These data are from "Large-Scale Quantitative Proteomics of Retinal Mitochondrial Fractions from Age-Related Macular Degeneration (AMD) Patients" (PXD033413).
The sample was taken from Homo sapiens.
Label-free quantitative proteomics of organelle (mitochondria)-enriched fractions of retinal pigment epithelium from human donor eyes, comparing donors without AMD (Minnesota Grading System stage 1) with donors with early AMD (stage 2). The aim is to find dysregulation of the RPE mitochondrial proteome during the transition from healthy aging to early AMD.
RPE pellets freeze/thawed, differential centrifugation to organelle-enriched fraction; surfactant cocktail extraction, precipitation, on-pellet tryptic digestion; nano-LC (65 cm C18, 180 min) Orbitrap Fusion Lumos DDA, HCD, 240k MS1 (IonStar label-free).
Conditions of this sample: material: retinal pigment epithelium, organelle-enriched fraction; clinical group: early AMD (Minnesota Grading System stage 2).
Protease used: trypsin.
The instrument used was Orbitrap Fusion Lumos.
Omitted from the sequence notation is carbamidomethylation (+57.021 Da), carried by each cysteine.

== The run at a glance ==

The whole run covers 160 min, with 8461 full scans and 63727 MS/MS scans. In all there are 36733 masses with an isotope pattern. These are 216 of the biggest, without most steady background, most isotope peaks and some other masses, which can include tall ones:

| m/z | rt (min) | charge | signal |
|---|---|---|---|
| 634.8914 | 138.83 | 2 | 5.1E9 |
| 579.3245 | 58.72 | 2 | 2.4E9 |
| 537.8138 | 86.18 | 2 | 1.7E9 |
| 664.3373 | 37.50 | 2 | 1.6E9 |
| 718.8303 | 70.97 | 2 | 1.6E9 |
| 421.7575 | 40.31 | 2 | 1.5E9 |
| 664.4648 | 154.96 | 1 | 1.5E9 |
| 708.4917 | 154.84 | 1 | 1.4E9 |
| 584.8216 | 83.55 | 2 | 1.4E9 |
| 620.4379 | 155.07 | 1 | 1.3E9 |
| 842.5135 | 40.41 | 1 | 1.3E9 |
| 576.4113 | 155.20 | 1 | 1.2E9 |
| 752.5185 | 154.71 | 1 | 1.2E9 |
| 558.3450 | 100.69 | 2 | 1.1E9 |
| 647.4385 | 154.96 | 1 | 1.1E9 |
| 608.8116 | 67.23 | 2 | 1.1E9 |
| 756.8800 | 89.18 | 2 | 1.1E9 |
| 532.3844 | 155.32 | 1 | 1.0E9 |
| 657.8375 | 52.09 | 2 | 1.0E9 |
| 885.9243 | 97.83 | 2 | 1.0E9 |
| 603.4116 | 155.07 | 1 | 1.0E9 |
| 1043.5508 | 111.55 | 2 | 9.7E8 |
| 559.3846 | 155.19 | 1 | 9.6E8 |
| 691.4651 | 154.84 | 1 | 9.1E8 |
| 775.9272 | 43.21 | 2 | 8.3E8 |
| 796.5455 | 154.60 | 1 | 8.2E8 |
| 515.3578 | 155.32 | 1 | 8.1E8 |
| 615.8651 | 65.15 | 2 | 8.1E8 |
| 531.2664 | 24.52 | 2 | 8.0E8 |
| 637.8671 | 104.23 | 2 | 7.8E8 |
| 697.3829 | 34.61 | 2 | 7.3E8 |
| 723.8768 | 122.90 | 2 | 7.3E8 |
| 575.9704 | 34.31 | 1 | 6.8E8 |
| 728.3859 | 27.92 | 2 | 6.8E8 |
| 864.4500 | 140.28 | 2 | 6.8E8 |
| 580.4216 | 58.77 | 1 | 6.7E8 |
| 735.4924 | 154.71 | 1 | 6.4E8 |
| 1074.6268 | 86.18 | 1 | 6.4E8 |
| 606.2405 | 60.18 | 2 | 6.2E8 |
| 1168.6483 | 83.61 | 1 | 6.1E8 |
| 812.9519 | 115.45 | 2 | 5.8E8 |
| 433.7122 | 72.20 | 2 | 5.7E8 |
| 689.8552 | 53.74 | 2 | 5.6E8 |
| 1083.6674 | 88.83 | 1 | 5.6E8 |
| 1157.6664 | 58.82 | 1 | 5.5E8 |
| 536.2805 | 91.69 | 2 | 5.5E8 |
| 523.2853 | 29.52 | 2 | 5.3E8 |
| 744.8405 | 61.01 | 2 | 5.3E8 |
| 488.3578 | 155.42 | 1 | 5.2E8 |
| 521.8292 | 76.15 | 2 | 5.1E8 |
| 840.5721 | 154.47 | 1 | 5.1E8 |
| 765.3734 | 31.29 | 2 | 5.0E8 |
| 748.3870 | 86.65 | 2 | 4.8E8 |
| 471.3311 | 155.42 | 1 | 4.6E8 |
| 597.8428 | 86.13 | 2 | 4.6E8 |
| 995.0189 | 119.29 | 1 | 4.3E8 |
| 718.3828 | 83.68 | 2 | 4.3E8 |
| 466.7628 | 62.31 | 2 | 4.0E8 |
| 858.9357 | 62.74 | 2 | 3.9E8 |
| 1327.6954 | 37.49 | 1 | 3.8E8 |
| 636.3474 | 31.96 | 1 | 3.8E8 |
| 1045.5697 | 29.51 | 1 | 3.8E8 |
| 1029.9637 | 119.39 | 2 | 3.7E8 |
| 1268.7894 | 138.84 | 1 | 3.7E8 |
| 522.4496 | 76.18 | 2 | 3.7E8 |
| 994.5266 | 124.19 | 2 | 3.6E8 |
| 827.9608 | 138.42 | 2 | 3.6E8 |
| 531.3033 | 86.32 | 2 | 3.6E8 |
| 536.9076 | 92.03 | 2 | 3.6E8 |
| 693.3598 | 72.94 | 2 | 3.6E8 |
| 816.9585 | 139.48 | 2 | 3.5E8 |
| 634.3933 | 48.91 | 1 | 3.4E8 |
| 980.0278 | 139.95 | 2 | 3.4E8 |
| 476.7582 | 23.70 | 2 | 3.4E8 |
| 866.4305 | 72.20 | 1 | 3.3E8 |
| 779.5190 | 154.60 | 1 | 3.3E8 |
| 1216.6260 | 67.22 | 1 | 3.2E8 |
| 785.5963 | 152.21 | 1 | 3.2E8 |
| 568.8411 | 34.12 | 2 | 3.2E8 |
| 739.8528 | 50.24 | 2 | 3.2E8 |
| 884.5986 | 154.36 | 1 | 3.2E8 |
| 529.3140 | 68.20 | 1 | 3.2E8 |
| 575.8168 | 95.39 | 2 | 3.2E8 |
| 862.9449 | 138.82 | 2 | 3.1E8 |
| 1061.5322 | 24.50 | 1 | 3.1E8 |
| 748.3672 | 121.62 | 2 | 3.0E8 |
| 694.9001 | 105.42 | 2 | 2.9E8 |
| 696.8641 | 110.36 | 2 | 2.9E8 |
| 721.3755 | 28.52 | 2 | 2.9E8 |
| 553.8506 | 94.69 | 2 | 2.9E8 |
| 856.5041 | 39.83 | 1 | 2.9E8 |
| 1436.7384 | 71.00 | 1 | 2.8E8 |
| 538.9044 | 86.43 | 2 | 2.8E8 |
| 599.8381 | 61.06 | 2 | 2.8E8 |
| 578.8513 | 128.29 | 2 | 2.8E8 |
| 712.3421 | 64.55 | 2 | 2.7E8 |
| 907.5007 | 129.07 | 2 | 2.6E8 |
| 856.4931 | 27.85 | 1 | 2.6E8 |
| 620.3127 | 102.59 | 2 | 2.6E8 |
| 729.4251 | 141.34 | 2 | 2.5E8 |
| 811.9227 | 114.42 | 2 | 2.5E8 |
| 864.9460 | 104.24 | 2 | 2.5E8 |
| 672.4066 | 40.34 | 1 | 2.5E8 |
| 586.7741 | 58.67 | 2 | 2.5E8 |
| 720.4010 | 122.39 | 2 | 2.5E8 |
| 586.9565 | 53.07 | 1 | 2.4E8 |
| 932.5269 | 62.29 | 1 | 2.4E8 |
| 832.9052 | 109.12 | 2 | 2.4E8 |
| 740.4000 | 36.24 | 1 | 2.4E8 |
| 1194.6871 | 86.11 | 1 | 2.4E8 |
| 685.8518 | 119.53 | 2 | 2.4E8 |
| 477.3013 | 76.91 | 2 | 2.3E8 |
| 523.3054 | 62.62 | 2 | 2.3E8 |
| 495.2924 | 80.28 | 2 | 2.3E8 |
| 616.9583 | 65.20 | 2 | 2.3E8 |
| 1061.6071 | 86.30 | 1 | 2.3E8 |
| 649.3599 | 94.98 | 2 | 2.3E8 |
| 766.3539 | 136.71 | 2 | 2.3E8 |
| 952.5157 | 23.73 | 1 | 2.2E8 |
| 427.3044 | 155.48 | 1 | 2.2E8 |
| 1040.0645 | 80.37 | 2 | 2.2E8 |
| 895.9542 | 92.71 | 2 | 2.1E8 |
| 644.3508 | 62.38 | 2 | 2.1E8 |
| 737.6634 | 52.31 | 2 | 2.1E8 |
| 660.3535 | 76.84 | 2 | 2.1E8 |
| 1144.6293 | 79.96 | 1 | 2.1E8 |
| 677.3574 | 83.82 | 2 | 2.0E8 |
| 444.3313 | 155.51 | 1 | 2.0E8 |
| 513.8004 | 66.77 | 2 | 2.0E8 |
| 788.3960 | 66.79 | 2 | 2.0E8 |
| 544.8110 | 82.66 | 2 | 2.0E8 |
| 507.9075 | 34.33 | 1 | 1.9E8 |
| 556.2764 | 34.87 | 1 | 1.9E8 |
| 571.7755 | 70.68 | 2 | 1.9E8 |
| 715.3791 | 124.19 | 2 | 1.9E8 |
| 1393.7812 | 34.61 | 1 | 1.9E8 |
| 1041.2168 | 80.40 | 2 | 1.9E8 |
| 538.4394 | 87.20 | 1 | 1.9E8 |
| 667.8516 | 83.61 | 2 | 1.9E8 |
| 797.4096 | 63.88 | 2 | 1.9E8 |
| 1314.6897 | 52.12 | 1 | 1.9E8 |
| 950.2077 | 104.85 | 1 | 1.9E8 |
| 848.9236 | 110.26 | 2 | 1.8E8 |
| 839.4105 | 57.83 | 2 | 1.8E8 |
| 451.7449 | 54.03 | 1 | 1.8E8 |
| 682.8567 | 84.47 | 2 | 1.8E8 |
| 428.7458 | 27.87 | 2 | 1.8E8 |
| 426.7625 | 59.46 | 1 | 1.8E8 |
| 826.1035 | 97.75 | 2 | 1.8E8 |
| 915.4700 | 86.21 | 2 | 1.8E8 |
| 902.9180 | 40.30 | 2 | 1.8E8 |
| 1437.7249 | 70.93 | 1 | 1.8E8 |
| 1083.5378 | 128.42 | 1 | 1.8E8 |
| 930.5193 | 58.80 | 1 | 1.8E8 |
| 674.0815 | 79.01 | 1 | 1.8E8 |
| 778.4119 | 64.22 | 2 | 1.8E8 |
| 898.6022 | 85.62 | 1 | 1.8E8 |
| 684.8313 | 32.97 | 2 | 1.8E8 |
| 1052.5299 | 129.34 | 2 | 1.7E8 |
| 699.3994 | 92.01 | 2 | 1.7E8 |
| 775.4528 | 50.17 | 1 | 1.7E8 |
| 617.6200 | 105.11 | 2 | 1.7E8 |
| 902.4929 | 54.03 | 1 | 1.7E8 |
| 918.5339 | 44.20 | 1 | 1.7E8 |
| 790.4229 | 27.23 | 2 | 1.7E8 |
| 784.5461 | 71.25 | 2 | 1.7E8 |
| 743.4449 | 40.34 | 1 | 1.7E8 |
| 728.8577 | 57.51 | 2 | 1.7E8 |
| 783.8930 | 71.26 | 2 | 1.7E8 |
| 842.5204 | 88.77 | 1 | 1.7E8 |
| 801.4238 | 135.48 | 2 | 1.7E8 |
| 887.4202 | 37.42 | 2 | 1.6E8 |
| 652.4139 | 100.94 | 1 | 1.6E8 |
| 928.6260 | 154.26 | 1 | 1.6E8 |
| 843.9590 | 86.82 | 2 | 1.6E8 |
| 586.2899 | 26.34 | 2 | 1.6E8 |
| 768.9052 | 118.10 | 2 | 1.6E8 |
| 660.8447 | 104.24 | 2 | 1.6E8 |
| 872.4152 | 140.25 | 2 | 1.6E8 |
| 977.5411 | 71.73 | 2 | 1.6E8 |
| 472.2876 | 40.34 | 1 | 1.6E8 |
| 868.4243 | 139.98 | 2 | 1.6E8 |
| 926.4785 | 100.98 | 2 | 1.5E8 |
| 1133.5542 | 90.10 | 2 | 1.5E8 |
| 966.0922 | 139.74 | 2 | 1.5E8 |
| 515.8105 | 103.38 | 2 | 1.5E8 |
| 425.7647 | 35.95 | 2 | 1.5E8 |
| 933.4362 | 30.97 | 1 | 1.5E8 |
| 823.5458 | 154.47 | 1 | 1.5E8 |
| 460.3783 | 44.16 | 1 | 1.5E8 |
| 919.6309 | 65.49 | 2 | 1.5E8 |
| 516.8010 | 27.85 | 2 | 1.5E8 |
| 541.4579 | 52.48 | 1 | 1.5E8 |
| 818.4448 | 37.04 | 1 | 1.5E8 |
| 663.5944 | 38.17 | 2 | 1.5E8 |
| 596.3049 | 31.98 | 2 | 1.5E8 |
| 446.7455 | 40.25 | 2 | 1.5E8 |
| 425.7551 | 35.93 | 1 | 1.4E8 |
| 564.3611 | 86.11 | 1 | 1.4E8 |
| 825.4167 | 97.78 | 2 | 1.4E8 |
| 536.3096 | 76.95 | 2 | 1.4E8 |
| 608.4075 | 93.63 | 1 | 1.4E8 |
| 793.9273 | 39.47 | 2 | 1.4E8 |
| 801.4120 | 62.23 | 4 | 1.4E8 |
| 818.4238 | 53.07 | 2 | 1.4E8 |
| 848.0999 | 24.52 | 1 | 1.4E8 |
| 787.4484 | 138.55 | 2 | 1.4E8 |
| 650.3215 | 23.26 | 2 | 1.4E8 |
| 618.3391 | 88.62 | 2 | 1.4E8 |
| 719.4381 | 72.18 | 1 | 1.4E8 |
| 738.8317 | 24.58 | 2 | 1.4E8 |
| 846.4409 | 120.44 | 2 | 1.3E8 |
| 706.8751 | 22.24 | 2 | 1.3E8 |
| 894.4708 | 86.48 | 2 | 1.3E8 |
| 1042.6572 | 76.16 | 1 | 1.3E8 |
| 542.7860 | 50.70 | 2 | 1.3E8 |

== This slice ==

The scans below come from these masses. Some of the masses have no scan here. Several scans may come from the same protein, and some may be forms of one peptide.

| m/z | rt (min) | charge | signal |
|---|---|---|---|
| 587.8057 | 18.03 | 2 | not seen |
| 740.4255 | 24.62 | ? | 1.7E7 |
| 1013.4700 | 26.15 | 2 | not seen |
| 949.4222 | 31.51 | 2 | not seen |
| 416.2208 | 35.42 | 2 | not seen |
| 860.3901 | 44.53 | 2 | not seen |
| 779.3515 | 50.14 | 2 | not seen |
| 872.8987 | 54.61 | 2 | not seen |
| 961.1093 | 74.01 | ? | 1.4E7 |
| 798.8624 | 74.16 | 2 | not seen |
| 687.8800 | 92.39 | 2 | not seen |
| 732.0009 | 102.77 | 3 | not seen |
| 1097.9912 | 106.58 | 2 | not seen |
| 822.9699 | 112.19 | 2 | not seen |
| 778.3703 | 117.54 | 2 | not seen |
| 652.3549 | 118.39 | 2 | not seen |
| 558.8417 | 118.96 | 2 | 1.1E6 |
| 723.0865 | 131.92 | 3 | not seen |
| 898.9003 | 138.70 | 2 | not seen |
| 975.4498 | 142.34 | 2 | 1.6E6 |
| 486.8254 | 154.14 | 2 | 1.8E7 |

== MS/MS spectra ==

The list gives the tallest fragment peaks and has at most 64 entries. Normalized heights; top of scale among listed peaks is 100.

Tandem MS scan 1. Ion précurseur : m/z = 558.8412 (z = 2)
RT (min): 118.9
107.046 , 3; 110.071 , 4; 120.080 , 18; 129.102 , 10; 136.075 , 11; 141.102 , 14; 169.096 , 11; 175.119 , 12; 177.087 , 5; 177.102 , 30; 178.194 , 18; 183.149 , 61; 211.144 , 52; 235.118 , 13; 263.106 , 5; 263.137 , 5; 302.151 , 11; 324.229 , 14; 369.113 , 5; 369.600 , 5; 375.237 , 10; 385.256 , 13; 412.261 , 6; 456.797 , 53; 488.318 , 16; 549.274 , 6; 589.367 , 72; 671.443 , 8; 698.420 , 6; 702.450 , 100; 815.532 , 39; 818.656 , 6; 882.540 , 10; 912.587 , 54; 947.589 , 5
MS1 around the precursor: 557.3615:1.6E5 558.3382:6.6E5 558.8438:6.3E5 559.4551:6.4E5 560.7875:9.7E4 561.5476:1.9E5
Ions assigned: 175.119 = y1 +R, 375.237 = y3 +TV, 488.318 = y4 +I, 589.367 = y5 +T, 702.450 = y6 +I, 815.532 = y7 +L, 912.587 = y8 +P, 456.797 = y8^2, 302.151 = b3 +GFP, 177.102 = a2, 183.149 = internal-PL-28, 211.144 = internal-PL, 324.229 = internal-PLI, 120.080 = imm F
Candidates:
* GFPLITITVR (high, 99%)

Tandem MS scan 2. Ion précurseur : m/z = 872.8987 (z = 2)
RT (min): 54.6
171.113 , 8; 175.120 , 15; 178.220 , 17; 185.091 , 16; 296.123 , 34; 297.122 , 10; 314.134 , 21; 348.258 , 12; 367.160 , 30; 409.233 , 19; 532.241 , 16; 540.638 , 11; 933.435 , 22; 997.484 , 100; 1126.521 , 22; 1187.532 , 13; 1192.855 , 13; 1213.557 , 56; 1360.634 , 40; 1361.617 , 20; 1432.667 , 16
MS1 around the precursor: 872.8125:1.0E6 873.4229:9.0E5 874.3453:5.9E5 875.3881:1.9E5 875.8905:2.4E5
Ions assigned: 175.120 = y1 +R, 409.233 = y3 +PH, 997.484 = y8, 1126.521 = y9 +E, 1213.557 = y10 +S, 1360.634 = y11 +F, 314.134 = b3 +DPT, 532.241 = b5 +AF, 296.123 = b3-18, 367.160 = b4-18, 185.091 = a2
Candidates:
* DPTAFSEPESFQPHR (high, 99%)

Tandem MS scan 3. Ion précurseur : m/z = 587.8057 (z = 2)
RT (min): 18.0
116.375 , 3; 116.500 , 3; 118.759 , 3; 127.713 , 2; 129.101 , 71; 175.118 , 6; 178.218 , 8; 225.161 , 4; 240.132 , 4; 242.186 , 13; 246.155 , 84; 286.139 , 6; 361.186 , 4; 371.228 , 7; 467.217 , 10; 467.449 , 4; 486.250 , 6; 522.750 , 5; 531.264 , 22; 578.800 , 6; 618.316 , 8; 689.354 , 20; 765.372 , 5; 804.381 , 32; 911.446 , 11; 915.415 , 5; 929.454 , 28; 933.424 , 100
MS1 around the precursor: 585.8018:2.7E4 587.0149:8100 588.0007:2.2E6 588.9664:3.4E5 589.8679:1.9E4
Ions assigned: 175.118 = y1 +R, 246.155 = y2 +A, 361.186 = y3 +D, 618.316 = y5 +EK, 689.354 = y6 +A, 804.381 = y7 +D, 933.424 = y8 +E, 467.217 = y8^2, 531.264 = y9^2 +K, 242.186 = b2 +LK, 371.228 = b3 +E, 486.250 = b4 +D, 929.454 = b8, 915.415 = y8-18, 522.750 = y9-17^2, 225.161 = b2-17, 911.446 = b8-18, 578.800 = parent-18^2
Candidates:
* LKEDAEKDAR (high, 99%)

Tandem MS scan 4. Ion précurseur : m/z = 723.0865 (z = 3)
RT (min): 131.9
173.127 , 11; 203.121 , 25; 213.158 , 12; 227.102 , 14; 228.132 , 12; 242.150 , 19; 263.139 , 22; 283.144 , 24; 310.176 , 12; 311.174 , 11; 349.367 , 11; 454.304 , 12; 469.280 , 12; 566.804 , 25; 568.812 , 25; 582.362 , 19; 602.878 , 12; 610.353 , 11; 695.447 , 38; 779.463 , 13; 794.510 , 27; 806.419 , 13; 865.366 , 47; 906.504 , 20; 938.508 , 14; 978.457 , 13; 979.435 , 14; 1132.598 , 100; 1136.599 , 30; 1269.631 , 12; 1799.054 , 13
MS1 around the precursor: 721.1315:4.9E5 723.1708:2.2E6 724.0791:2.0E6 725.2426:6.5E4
Ions assigned: 310.176 = y2 +YK, 906.504 = y7, 1132.598 = y9 +PE, 566.804 = y9^2, 213.158 = b2 +VL, 469.280 = b4 +QQ, 582.362 = b5 +L, 695.447 = b6 +L, 794.510 = b7 +V, 227.102 = internal-PE, 228.132 = internal-LN, 242.150 = internal-LQ, 454.304 = internal-QLLV
Candidates:
* VLQQLLVLQPEQQLNIYK (fairly high, 90%)

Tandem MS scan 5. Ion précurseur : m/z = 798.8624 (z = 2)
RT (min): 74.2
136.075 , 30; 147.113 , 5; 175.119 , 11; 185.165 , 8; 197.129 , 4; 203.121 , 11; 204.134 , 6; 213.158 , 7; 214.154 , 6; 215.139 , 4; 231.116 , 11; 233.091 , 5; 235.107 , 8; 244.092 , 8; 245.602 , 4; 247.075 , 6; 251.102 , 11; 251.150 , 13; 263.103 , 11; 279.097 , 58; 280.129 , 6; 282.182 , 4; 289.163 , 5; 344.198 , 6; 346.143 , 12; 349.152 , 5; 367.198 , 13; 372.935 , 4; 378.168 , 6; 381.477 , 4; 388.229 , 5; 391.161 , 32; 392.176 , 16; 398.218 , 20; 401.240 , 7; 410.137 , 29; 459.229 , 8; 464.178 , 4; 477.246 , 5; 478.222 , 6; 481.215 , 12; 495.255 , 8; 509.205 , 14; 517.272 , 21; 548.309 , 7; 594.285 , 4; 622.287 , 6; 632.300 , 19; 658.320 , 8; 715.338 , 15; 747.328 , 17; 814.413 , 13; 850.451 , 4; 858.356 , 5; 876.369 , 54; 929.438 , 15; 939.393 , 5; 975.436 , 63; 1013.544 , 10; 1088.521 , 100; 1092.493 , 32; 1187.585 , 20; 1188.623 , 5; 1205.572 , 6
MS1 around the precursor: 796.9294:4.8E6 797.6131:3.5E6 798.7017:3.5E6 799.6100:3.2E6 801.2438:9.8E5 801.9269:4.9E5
Ions assigned: 175.119 = y1 +R, 289.163 = y2 +N, 388.229 = y3 +V, 517.272 = y4 +E, 632.300 = y5 +D, 747.328 = y6 +D, 876.369 = y7 +E, 975.436 = y8 +V, 1088.521 = y9 +L, 1187.585 = y10 +V, 279.097 = b2 +YD, 410.137 = b3 +M, 509.205 = b4 +V, 622.287 = b5 +L, 858.356 = y7-18, 251.102 = a2, 185.165 = internal-VL-28, 203.121 = internal-MV-28, 213.158 = internal-VL, 231.116 = internal-MV, 247.075 = internal-DM, 344.198 = internal-MVL, 346.143 = internal-DMV, 459.229 = internal-DMVL, 136.075 = imm Y
Candidates:
* YDMVLVEDDEVNR (high, 99%)

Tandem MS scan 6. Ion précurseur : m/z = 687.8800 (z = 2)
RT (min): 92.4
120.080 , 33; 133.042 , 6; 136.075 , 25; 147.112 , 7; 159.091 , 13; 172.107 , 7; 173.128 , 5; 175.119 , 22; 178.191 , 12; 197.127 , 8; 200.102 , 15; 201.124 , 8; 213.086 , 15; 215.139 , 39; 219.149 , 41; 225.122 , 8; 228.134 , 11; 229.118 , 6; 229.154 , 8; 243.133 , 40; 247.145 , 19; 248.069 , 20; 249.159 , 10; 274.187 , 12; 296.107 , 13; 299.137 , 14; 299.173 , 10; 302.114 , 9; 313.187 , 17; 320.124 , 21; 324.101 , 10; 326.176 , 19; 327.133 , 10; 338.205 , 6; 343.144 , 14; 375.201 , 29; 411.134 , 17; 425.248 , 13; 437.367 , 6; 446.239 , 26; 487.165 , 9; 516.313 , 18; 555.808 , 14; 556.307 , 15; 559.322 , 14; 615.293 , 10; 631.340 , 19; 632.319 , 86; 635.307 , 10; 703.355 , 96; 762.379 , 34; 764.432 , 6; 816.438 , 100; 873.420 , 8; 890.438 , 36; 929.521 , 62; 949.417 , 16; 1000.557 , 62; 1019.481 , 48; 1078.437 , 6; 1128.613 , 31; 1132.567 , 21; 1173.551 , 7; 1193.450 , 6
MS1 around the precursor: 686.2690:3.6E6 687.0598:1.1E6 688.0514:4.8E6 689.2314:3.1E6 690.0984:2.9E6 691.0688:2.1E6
Ions assigned: 175.119 = y1 +R, 632.319 = y5, 703.355 = y6 +A, 816.438 = y7 +L, 929.521 = y8 +L, 1000.557 = y9 +A, 1128.613 = y10 +Q, 247.145 = b2 +FV, 375.201 = b3 +Q, 446.239 = b4 +A, 559.322 = b5 +L, 615.293 = y5-17, 555.808 = y10-18^2, 219.149 = a2, 172.107 = internal-QA-28, 173.128 = internal-SL-28, 200.102 = internal-QA, 201.124 = internal-SL, 228.134 = internal-VQ, 248.069 = internal-CS, 299.173 = internal-VQA, 313.187 = internal-QAL, 120.080 = imm F, 133.042 = imm C(cam), 556.307 = y10-18^2 isotope
Candidates:
* FVQALLAPCSLR (high, 99%)
Likely interfering peptide: ELLEQMDLEVR (2+), giving 243.133 = b2, 274.187 = y2, 516.313 = y4, 631.340 = y5, 762.379 = y6, 890.438 = y7, 1019.481 = y8, 1132.567 = y9

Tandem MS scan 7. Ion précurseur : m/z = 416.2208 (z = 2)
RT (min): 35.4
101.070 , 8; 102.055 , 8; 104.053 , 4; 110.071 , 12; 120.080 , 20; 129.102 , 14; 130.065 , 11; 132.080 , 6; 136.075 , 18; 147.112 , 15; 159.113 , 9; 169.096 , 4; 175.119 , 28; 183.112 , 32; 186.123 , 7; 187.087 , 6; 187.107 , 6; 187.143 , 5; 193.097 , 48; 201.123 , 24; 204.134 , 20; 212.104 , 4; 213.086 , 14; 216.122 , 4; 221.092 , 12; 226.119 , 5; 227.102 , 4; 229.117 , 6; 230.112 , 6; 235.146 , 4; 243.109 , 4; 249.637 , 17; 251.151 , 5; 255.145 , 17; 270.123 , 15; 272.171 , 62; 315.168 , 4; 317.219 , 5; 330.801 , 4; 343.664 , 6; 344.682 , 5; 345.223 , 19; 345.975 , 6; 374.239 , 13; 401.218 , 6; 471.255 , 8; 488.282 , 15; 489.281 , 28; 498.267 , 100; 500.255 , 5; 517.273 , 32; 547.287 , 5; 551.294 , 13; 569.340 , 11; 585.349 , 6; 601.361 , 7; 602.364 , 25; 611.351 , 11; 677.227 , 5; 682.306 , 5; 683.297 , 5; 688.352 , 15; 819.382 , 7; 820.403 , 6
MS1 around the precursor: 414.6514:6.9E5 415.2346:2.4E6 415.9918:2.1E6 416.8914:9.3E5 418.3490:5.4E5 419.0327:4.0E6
Ions assigned: 175.119 = y1 +R, 272.171 = y2 +P, 401.218 = y3 +E, 498.267 = y4 +P, 249.637 = y4^2, 611.351 = y5 +I, 221.092 = b2 +GY, 255.145 = y2-17, 193.097 = a2, 102.055 = imm E, 136.075 = imm Y
Candidates:
* GYIPEPR (high, 99%)

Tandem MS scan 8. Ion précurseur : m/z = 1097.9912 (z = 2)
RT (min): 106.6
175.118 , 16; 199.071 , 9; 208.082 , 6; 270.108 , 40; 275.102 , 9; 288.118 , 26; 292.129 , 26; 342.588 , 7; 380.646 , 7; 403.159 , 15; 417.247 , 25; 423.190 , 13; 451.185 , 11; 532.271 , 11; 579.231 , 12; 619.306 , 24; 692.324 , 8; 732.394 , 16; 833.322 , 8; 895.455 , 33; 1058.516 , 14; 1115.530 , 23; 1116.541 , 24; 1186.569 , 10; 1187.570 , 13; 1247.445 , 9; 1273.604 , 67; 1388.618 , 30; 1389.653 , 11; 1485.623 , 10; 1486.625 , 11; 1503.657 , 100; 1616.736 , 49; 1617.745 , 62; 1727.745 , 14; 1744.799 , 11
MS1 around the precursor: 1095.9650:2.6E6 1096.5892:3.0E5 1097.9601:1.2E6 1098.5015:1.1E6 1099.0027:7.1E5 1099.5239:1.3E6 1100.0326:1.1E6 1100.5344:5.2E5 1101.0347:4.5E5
Ions assigned: 175.118 = y1 +R, 417.247 = y3 +LE, 532.271 = y4 +D, 619.306 = y5 +S, 732.394 = y6 +L, 895.455 = y7 +Y, 1058.516 = y8 +Y, 1115.530 = y9 +G, 1186.569 = y10 +A, 1273.604 = y11 +S, 1388.618 = y12 +D, 1503.657 = y13 +N(deam), 1616.736 = y14 +L, 1744.799 = y15 +Q, 288.118 = b3 +ASE, 451.185 = b4 +Y, 579.231 = b5 +Q, 692.324 = b6 +L, 1485.623 = y13-18, 1486.625 = y13-17, 1727.745 = y15-17, 270.108 = b3-18, 423.190 = a4, 292.129 = internal-YQ, 1116.541 = y9 isotope, 1187.570 = y10 isotope, 1617.745 = y14 isotope
Candidates:
* ASEYQLN(deam)DSAGYYLSDLER (high, 99%)

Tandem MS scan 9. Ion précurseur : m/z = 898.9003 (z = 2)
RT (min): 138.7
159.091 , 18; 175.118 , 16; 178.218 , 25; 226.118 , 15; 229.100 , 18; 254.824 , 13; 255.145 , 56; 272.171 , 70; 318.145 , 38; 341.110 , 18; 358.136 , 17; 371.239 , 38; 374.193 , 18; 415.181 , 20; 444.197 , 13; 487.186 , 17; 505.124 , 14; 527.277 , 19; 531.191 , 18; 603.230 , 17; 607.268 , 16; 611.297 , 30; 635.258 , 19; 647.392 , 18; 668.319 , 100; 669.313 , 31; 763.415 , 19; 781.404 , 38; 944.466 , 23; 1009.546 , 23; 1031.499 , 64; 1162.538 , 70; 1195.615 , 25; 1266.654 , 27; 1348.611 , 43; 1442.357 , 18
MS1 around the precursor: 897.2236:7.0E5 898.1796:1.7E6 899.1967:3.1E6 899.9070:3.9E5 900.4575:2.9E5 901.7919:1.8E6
Ions assigned: 255.145 = y2 +HV, 611.297 = y5 +PQM, 668.319 = y6 +G, 781.404 = y7 +L, 944.466 = y8 +Y, 1031.499 = y9 +S, 1162.538 = y10 +M, 1348.611 = y11 +W, 318.145 = b3 +YGP, 635.258 = b5 +MW, 607.268 = a5, 226.118 = internal-PQ, 229.100 = internal-PM, 415.181 = internal-PMW, 159.091 = imm W
Candidates:
* YGPMWMSYLGPQMHV (high, 99%)

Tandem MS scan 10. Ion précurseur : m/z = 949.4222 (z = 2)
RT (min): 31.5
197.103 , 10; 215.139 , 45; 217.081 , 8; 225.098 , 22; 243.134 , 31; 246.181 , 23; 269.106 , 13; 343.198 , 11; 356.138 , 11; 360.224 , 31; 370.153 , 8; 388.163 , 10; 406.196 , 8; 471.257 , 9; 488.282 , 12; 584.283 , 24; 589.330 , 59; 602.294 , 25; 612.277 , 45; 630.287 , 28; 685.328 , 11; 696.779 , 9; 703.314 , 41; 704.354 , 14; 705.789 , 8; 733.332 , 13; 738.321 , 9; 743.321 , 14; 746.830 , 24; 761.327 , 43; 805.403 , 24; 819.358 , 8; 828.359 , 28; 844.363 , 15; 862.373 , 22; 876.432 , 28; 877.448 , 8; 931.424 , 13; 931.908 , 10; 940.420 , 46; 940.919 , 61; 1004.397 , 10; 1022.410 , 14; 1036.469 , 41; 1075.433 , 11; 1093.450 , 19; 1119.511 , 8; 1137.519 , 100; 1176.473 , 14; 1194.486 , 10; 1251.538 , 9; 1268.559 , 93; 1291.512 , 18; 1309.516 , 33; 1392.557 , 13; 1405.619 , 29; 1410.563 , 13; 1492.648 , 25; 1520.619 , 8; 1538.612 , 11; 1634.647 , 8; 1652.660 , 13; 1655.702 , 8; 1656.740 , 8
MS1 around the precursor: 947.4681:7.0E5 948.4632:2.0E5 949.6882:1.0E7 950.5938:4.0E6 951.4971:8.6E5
Ions assigned: 246.181 = y2 +VK, 360.224 = y3 +N, 488.282 = y4 +Q, 589.330 = y5 +T, 704.354 = y6 +D, 805.403 = y7 +T, 876.432 = y8 +A, 1036.469 = y9 +C, 1137.519 = y10 +T, 1268.559 = y11 +M, 1405.619 = y12 +H, 703.314 = y12^2, 1492.648 = y13 +S, 746.830 = y13^2, 1655.702 = y14 +Y, 828.359 = y14^2, 243.134 = b2 +EI, 406.196 = b3 +Y, 630.287 = b5 +SH, 761.327 = b6 +M, 862.373 = b7 +T, 1022.410 = b8 +C, 1093.450 = b9 +A, 1194.486 = b10 +T, 1309.516 = b11 +D, 1410.563 = b12 +T, 705.789 = b12^2, 1538.612 = b13 +Q, 1652.660 = b14 +N, 343.198 = y3-17, 471.257 = y4-17, 1119.511 = y10-18, 1251.538 = y11-17, 738.321 = y13-17^2, 819.358 = y14-18^2, 612.277 = b5-18, 743.321 = b6-18, 844.363 = b7-18, 1004.397 = b8-18, 1075.433 = b9-18, 1176.473 = b10-18, 1291.512 = b11-18, 1392.557 = b12-18, 696.779 = b12-18^2, 1520.619 = b13-18, 1634.647 = b14-18, 215.139 = a2, 602.294 = a5, 733.332 = a6, 940.420 = parent-18^2, 940.919 = parent-17^2, 197.103 = internal-SH-28, 217.081 = internal-TD, 225.098 = internal-SH, 269.106 = internal-HM, 356.138 = internal-SHM, 370.153 = internal-HMT, 388.163 = internal-YSH
Candidates:
* EIYSHMTCATDTQNVK (high, 99%)

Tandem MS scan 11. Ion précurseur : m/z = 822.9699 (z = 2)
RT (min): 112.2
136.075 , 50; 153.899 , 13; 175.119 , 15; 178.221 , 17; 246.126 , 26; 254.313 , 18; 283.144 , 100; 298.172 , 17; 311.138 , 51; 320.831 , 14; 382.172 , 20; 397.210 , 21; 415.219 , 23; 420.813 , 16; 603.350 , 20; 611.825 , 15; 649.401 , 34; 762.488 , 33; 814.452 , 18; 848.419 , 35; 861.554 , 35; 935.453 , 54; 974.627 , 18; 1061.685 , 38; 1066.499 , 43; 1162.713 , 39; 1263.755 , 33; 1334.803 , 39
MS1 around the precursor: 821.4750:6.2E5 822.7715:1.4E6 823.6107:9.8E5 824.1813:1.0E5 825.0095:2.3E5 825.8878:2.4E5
Ions assigned: 649.401 = y5, 762.488 = y6 +L, 861.554 = y7 +V, 974.627 = y8 +I, 1061.685 = y9 +S, 1162.713 = y10 +T, 1263.755 = y11 +T, 1334.803 = y12 +A, 311.138 = b2 +YF, 382.172 = b3 +A, 283.144 = a2, 814.452 = parent-17^2, 136.075 = imm Y
Candidates:
* YFATTSIVLFLNKK (high, 99%)

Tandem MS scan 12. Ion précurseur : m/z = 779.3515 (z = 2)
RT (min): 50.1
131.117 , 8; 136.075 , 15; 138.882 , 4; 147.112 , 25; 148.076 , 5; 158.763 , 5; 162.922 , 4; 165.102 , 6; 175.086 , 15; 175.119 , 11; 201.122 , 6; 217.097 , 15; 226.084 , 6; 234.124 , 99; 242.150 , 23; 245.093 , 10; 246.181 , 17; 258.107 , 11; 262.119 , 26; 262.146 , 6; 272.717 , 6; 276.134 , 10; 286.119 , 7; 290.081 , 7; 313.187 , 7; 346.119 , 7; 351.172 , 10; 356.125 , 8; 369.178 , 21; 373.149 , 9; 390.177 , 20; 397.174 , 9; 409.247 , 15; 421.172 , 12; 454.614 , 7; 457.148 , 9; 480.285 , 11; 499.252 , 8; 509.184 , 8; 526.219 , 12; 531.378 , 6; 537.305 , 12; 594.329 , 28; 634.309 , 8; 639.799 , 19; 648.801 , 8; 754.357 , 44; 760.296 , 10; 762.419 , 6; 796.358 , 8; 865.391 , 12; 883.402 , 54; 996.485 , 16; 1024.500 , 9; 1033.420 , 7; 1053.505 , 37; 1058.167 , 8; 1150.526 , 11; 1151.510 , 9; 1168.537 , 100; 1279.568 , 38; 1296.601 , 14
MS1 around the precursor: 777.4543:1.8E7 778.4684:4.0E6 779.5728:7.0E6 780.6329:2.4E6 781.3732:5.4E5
Ions assigned: 147.112 = y1 +K, 883.402 = y8, 996.485 = y9 +I, 1053.505 = y10 +G, 1168.537 = y11 +D, 1296.601 = y12 +Q, 648.801 = y12^2, 262.119 = b2 +NF, 390.177 = b3 +Q, 865.391 = y8-18, 1150.526 = y11-18, 1151.510 = y11-17, 1279.568 = y12-17, 639.799 = y12-18^2, 245.093 = b2-17, 373.149 = b3-17, 234.124 = a2, 276.134 = internal-FQ, 346.119 = internal-CGGA, 136.075 = imm Y
Candidates:
* NFQDGIDCGGAYIK (fairly high, 90%)

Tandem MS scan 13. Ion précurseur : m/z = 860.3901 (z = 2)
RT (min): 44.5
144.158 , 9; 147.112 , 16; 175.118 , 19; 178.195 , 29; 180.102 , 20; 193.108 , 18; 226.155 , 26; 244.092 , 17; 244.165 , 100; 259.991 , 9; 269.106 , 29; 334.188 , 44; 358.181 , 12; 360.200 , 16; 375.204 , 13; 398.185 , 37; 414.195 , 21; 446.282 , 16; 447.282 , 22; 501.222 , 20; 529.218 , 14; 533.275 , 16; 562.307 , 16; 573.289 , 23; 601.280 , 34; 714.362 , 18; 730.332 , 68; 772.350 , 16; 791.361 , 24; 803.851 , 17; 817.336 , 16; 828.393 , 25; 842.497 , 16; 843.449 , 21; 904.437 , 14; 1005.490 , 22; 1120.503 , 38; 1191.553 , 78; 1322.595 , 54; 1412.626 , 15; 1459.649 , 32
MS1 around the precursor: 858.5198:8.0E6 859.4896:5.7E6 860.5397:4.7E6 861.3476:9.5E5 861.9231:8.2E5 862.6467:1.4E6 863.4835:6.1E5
Ions assigned: 147.112 = y1 +K, 244.165 = y2 +P, 375.204 = y3 +M, 533.275 = y5 +GT, 791.361 = y7 +EE, 904.437 = y8 +I, 1005.490 = y9 +T, 1120.503 = y10 +D, 1191.553 = y11 +A, 1322.595 = y12 +M, 1459.649 = y13 +H, 730.332 = y13^2, 803.851 = y14^2 +M(ox), 398.185 = b3 +LM(ox)H, 529.218 = b4 +M, 226.155 = y2-18, 358.181 = y3-17, 334.188 = b3-64, 828.393 = parent-64^2, 269.106 = internal-HM
Candidates:
* LM(ox)HMADTIEEGTMPK (high, 99%)

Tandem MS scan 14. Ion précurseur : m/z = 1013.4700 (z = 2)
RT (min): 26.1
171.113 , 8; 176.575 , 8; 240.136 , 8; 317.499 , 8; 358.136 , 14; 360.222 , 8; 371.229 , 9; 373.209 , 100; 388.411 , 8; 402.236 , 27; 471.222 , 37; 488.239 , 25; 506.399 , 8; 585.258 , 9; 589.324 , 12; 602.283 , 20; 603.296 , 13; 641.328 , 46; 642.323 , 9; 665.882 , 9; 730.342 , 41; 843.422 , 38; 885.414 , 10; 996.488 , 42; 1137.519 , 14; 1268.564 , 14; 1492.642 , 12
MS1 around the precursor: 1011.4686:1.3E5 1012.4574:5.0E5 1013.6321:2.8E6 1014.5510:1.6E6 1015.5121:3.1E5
Relative to scan 10, the neutral mass is about 128.10 Da heavier. The peaks in common include that scan's y3, y5, y10, y11 and y13. Shifted by that mass: that scan's b2 to 371.229 (b3 here).
Ions assigned: 360.222 = y3 +NVK, 589.324 = y5 +TQ, 1137.519 = y10, 1268.564 = y11 +M, 1492.642 = y13 +SH, 371.229 = b3 +KEI, 240.136 = b2-18
Candidates:
* KEIYSHMTCATDTQNVK (fairly high, 90%)

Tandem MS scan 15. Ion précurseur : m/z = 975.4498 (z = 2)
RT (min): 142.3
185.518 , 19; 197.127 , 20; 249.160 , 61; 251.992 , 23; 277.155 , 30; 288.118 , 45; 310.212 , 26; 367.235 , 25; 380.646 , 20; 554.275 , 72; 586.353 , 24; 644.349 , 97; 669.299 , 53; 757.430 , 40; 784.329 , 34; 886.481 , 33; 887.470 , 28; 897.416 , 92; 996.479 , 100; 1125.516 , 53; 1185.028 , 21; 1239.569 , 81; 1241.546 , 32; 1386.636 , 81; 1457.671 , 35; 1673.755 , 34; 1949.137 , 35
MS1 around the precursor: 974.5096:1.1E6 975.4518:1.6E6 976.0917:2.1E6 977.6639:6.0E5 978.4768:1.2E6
Ions assigned: 554.275 = y4, 669.299 = y5 +D, 784.329 = y6 +D, 897.416 = y7 +I, 996.479 = y8 +V, 1125.516 = y9 +E, 1239.569 = y10 +N, 1386.636 = y11 +F, 1457.671 = y12 +A, 1673.755 = y14 +TD, 277.155 = b2 +LY, 249.160 = a2, 288.118 = internal-TDA
Candidates:
* LYTDAFNEVIDDFMTR (high, 99%)

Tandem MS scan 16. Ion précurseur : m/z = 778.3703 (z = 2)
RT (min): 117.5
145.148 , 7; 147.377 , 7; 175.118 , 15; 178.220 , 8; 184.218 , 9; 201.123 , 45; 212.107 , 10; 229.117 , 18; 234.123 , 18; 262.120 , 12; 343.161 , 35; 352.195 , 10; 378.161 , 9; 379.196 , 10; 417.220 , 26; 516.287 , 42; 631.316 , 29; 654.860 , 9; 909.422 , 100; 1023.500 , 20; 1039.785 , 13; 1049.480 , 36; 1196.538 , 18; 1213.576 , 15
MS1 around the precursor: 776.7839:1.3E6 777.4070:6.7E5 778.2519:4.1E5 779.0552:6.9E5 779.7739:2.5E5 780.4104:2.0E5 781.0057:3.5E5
Ions assigned: 175.118 = y1 +R, 417.220 = y4 +GGQ, 516.287 = y5 +V, 631.316 = y6 +D, 909.422 = y8 +MF, 229.117 = b2 +DL, 1196.538 = b10, 201.123 = a2
Candidates:
* DLN(deam)FRMFDVGGQR (medium, 80%)
* DLNFRMFDVGGQR picked at isotope +1 (very low, 10%)

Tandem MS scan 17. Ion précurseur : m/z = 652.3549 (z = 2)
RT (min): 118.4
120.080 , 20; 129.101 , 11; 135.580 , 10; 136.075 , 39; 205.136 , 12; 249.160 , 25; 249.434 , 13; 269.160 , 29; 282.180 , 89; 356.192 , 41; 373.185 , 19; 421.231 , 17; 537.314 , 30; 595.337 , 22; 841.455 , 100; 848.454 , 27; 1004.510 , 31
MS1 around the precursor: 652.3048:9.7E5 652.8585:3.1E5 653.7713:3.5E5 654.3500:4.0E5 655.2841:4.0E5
Ions assigned: 356.192 = y3 +HSI, 841.455 = y7, 421.231 = y7^2, 1004.510 = y8 +Y, 282.180 = b3-18, 373.185 = internal-PFQ, 120.080 = imm F, 136.075 = imm Y
Candidates:
* VSLYPFQIHSI (fairly high, 85%)

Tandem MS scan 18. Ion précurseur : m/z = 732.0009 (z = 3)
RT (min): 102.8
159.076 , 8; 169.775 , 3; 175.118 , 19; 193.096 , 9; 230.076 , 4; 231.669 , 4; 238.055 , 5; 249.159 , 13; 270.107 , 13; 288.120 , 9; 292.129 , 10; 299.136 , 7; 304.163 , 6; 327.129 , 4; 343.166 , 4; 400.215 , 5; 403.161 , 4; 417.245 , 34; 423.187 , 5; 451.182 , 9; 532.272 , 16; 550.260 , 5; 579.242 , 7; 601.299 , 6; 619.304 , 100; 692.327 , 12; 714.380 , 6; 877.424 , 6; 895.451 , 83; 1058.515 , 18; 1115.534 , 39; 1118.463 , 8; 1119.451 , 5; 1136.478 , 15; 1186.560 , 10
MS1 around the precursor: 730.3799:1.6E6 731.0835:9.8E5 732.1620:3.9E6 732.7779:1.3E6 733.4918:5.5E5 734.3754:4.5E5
Compared with scan 8, the neutral mass is about 0.99 Da lighter. The peaks in common include scan 8's y1, y3, y4, y5, y7, y8, y9 and y10.
Ions assigned: 175.118 = y1 +R, 304.163 = y2 +E, 417.245 = y3 +L, 532.272 = y4 +D, 619.304 = y5 +S, 895.451 = y7 +YL, 1058.515 = y8 +Y, 1115.534 = y9 +G, 1186.560 = y10 +A, 159.076 = b2 +AS, 288.120 = b3 +E, 451.182 = b4 +Y, 579.242 = b5 +Q, 692.327 = b6 +L, 1136.478 = b11, 400.215 = y3-17, 601.299 = y5-18, 714.380 = y6-18, 270.107 = b3-18, 1118.463 = b11-18, 1119.451 = b11-17, 423.187 = a4, 230.076 = internal-ND, 292.129 = internal-YQ
Candidates:
* ASEYQLNDSAGYYLSDLER (high, 99%)

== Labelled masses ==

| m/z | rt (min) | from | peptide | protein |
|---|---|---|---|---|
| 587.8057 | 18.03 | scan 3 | LKEDAEKDAR | GNAT1 |
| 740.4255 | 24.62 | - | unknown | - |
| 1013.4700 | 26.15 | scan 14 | KEIYSHMTCATDTQNVK | GNAT1 (or a close relative) |
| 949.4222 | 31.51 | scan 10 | EIYSHMTCATDTQNVK | GNAT1 (or a close relative) |
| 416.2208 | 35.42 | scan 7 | GYIPEPR | PXMP4 |
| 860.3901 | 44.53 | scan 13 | LM(ox)HMADTIEEGTMPK | GNAT1 |
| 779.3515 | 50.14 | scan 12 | NFQDGIDCGGAYIK | CLGN |
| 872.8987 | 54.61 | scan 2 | DPTAFSEPESFQPHR | CYP27A1 |
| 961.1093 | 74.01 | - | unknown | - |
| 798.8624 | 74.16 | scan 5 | YDMVLVEDDEVNR | GNAT1 (or a close relative) |
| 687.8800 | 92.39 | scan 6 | FVQALLAPCSLR | LMF2 |
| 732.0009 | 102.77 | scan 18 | ASEYQLNDSAGYYLSDLER | GNAT1 |
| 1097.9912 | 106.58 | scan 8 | ASEYQLN(deam)DSAGYYLSDLER | GNAT1 |
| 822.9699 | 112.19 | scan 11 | YFATTSIVLFLNKK | GNAT1 |
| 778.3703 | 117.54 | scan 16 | DLN(deam)FRMFDVGGQR (uncertain) | GNAT1 (or a close relative) |
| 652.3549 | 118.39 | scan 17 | VSLYPFQIHSI | CDS1 |
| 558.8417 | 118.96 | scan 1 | GFPLITITVR | ERAP1 |
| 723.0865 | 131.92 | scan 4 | VLQQLLVLQPEQQLNIYK | CDS1 |
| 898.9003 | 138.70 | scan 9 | YGPMWMSYLGPQMHV | CYP27A1 |
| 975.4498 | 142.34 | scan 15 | LYTDAFNEVIDDFMTR | CYP27A1 |
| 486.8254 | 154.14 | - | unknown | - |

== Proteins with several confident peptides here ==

- Scans 2, 9 and 15: 3 peptides of Sterol 26-hydroxylase, mitochondrial (CYP27A1, Q02318). These scans cover residues 92-106, 173-188 and 434-448 of its 531 residues.
- Scans 3, 5, 8, 10, 11, 13, 14, 16 and 18: 8 peptides of Guanine nucleotide-binding protein G(t) subunit alpha-1 (GNAT1, P11488). These scans cover residues 19-28, 103-117, 139-157, 189-201, 226-238, 254-267 and 313-329 of its 350 residues. 4 of the peptides could also come from a close relative.
- Scans 4 and 17: 2 peptides of Phosphatidate cytidylyltransferase 1 (CDS1, Q92903). These scans cover residues 347-357 and 426-443 of its 461 residues.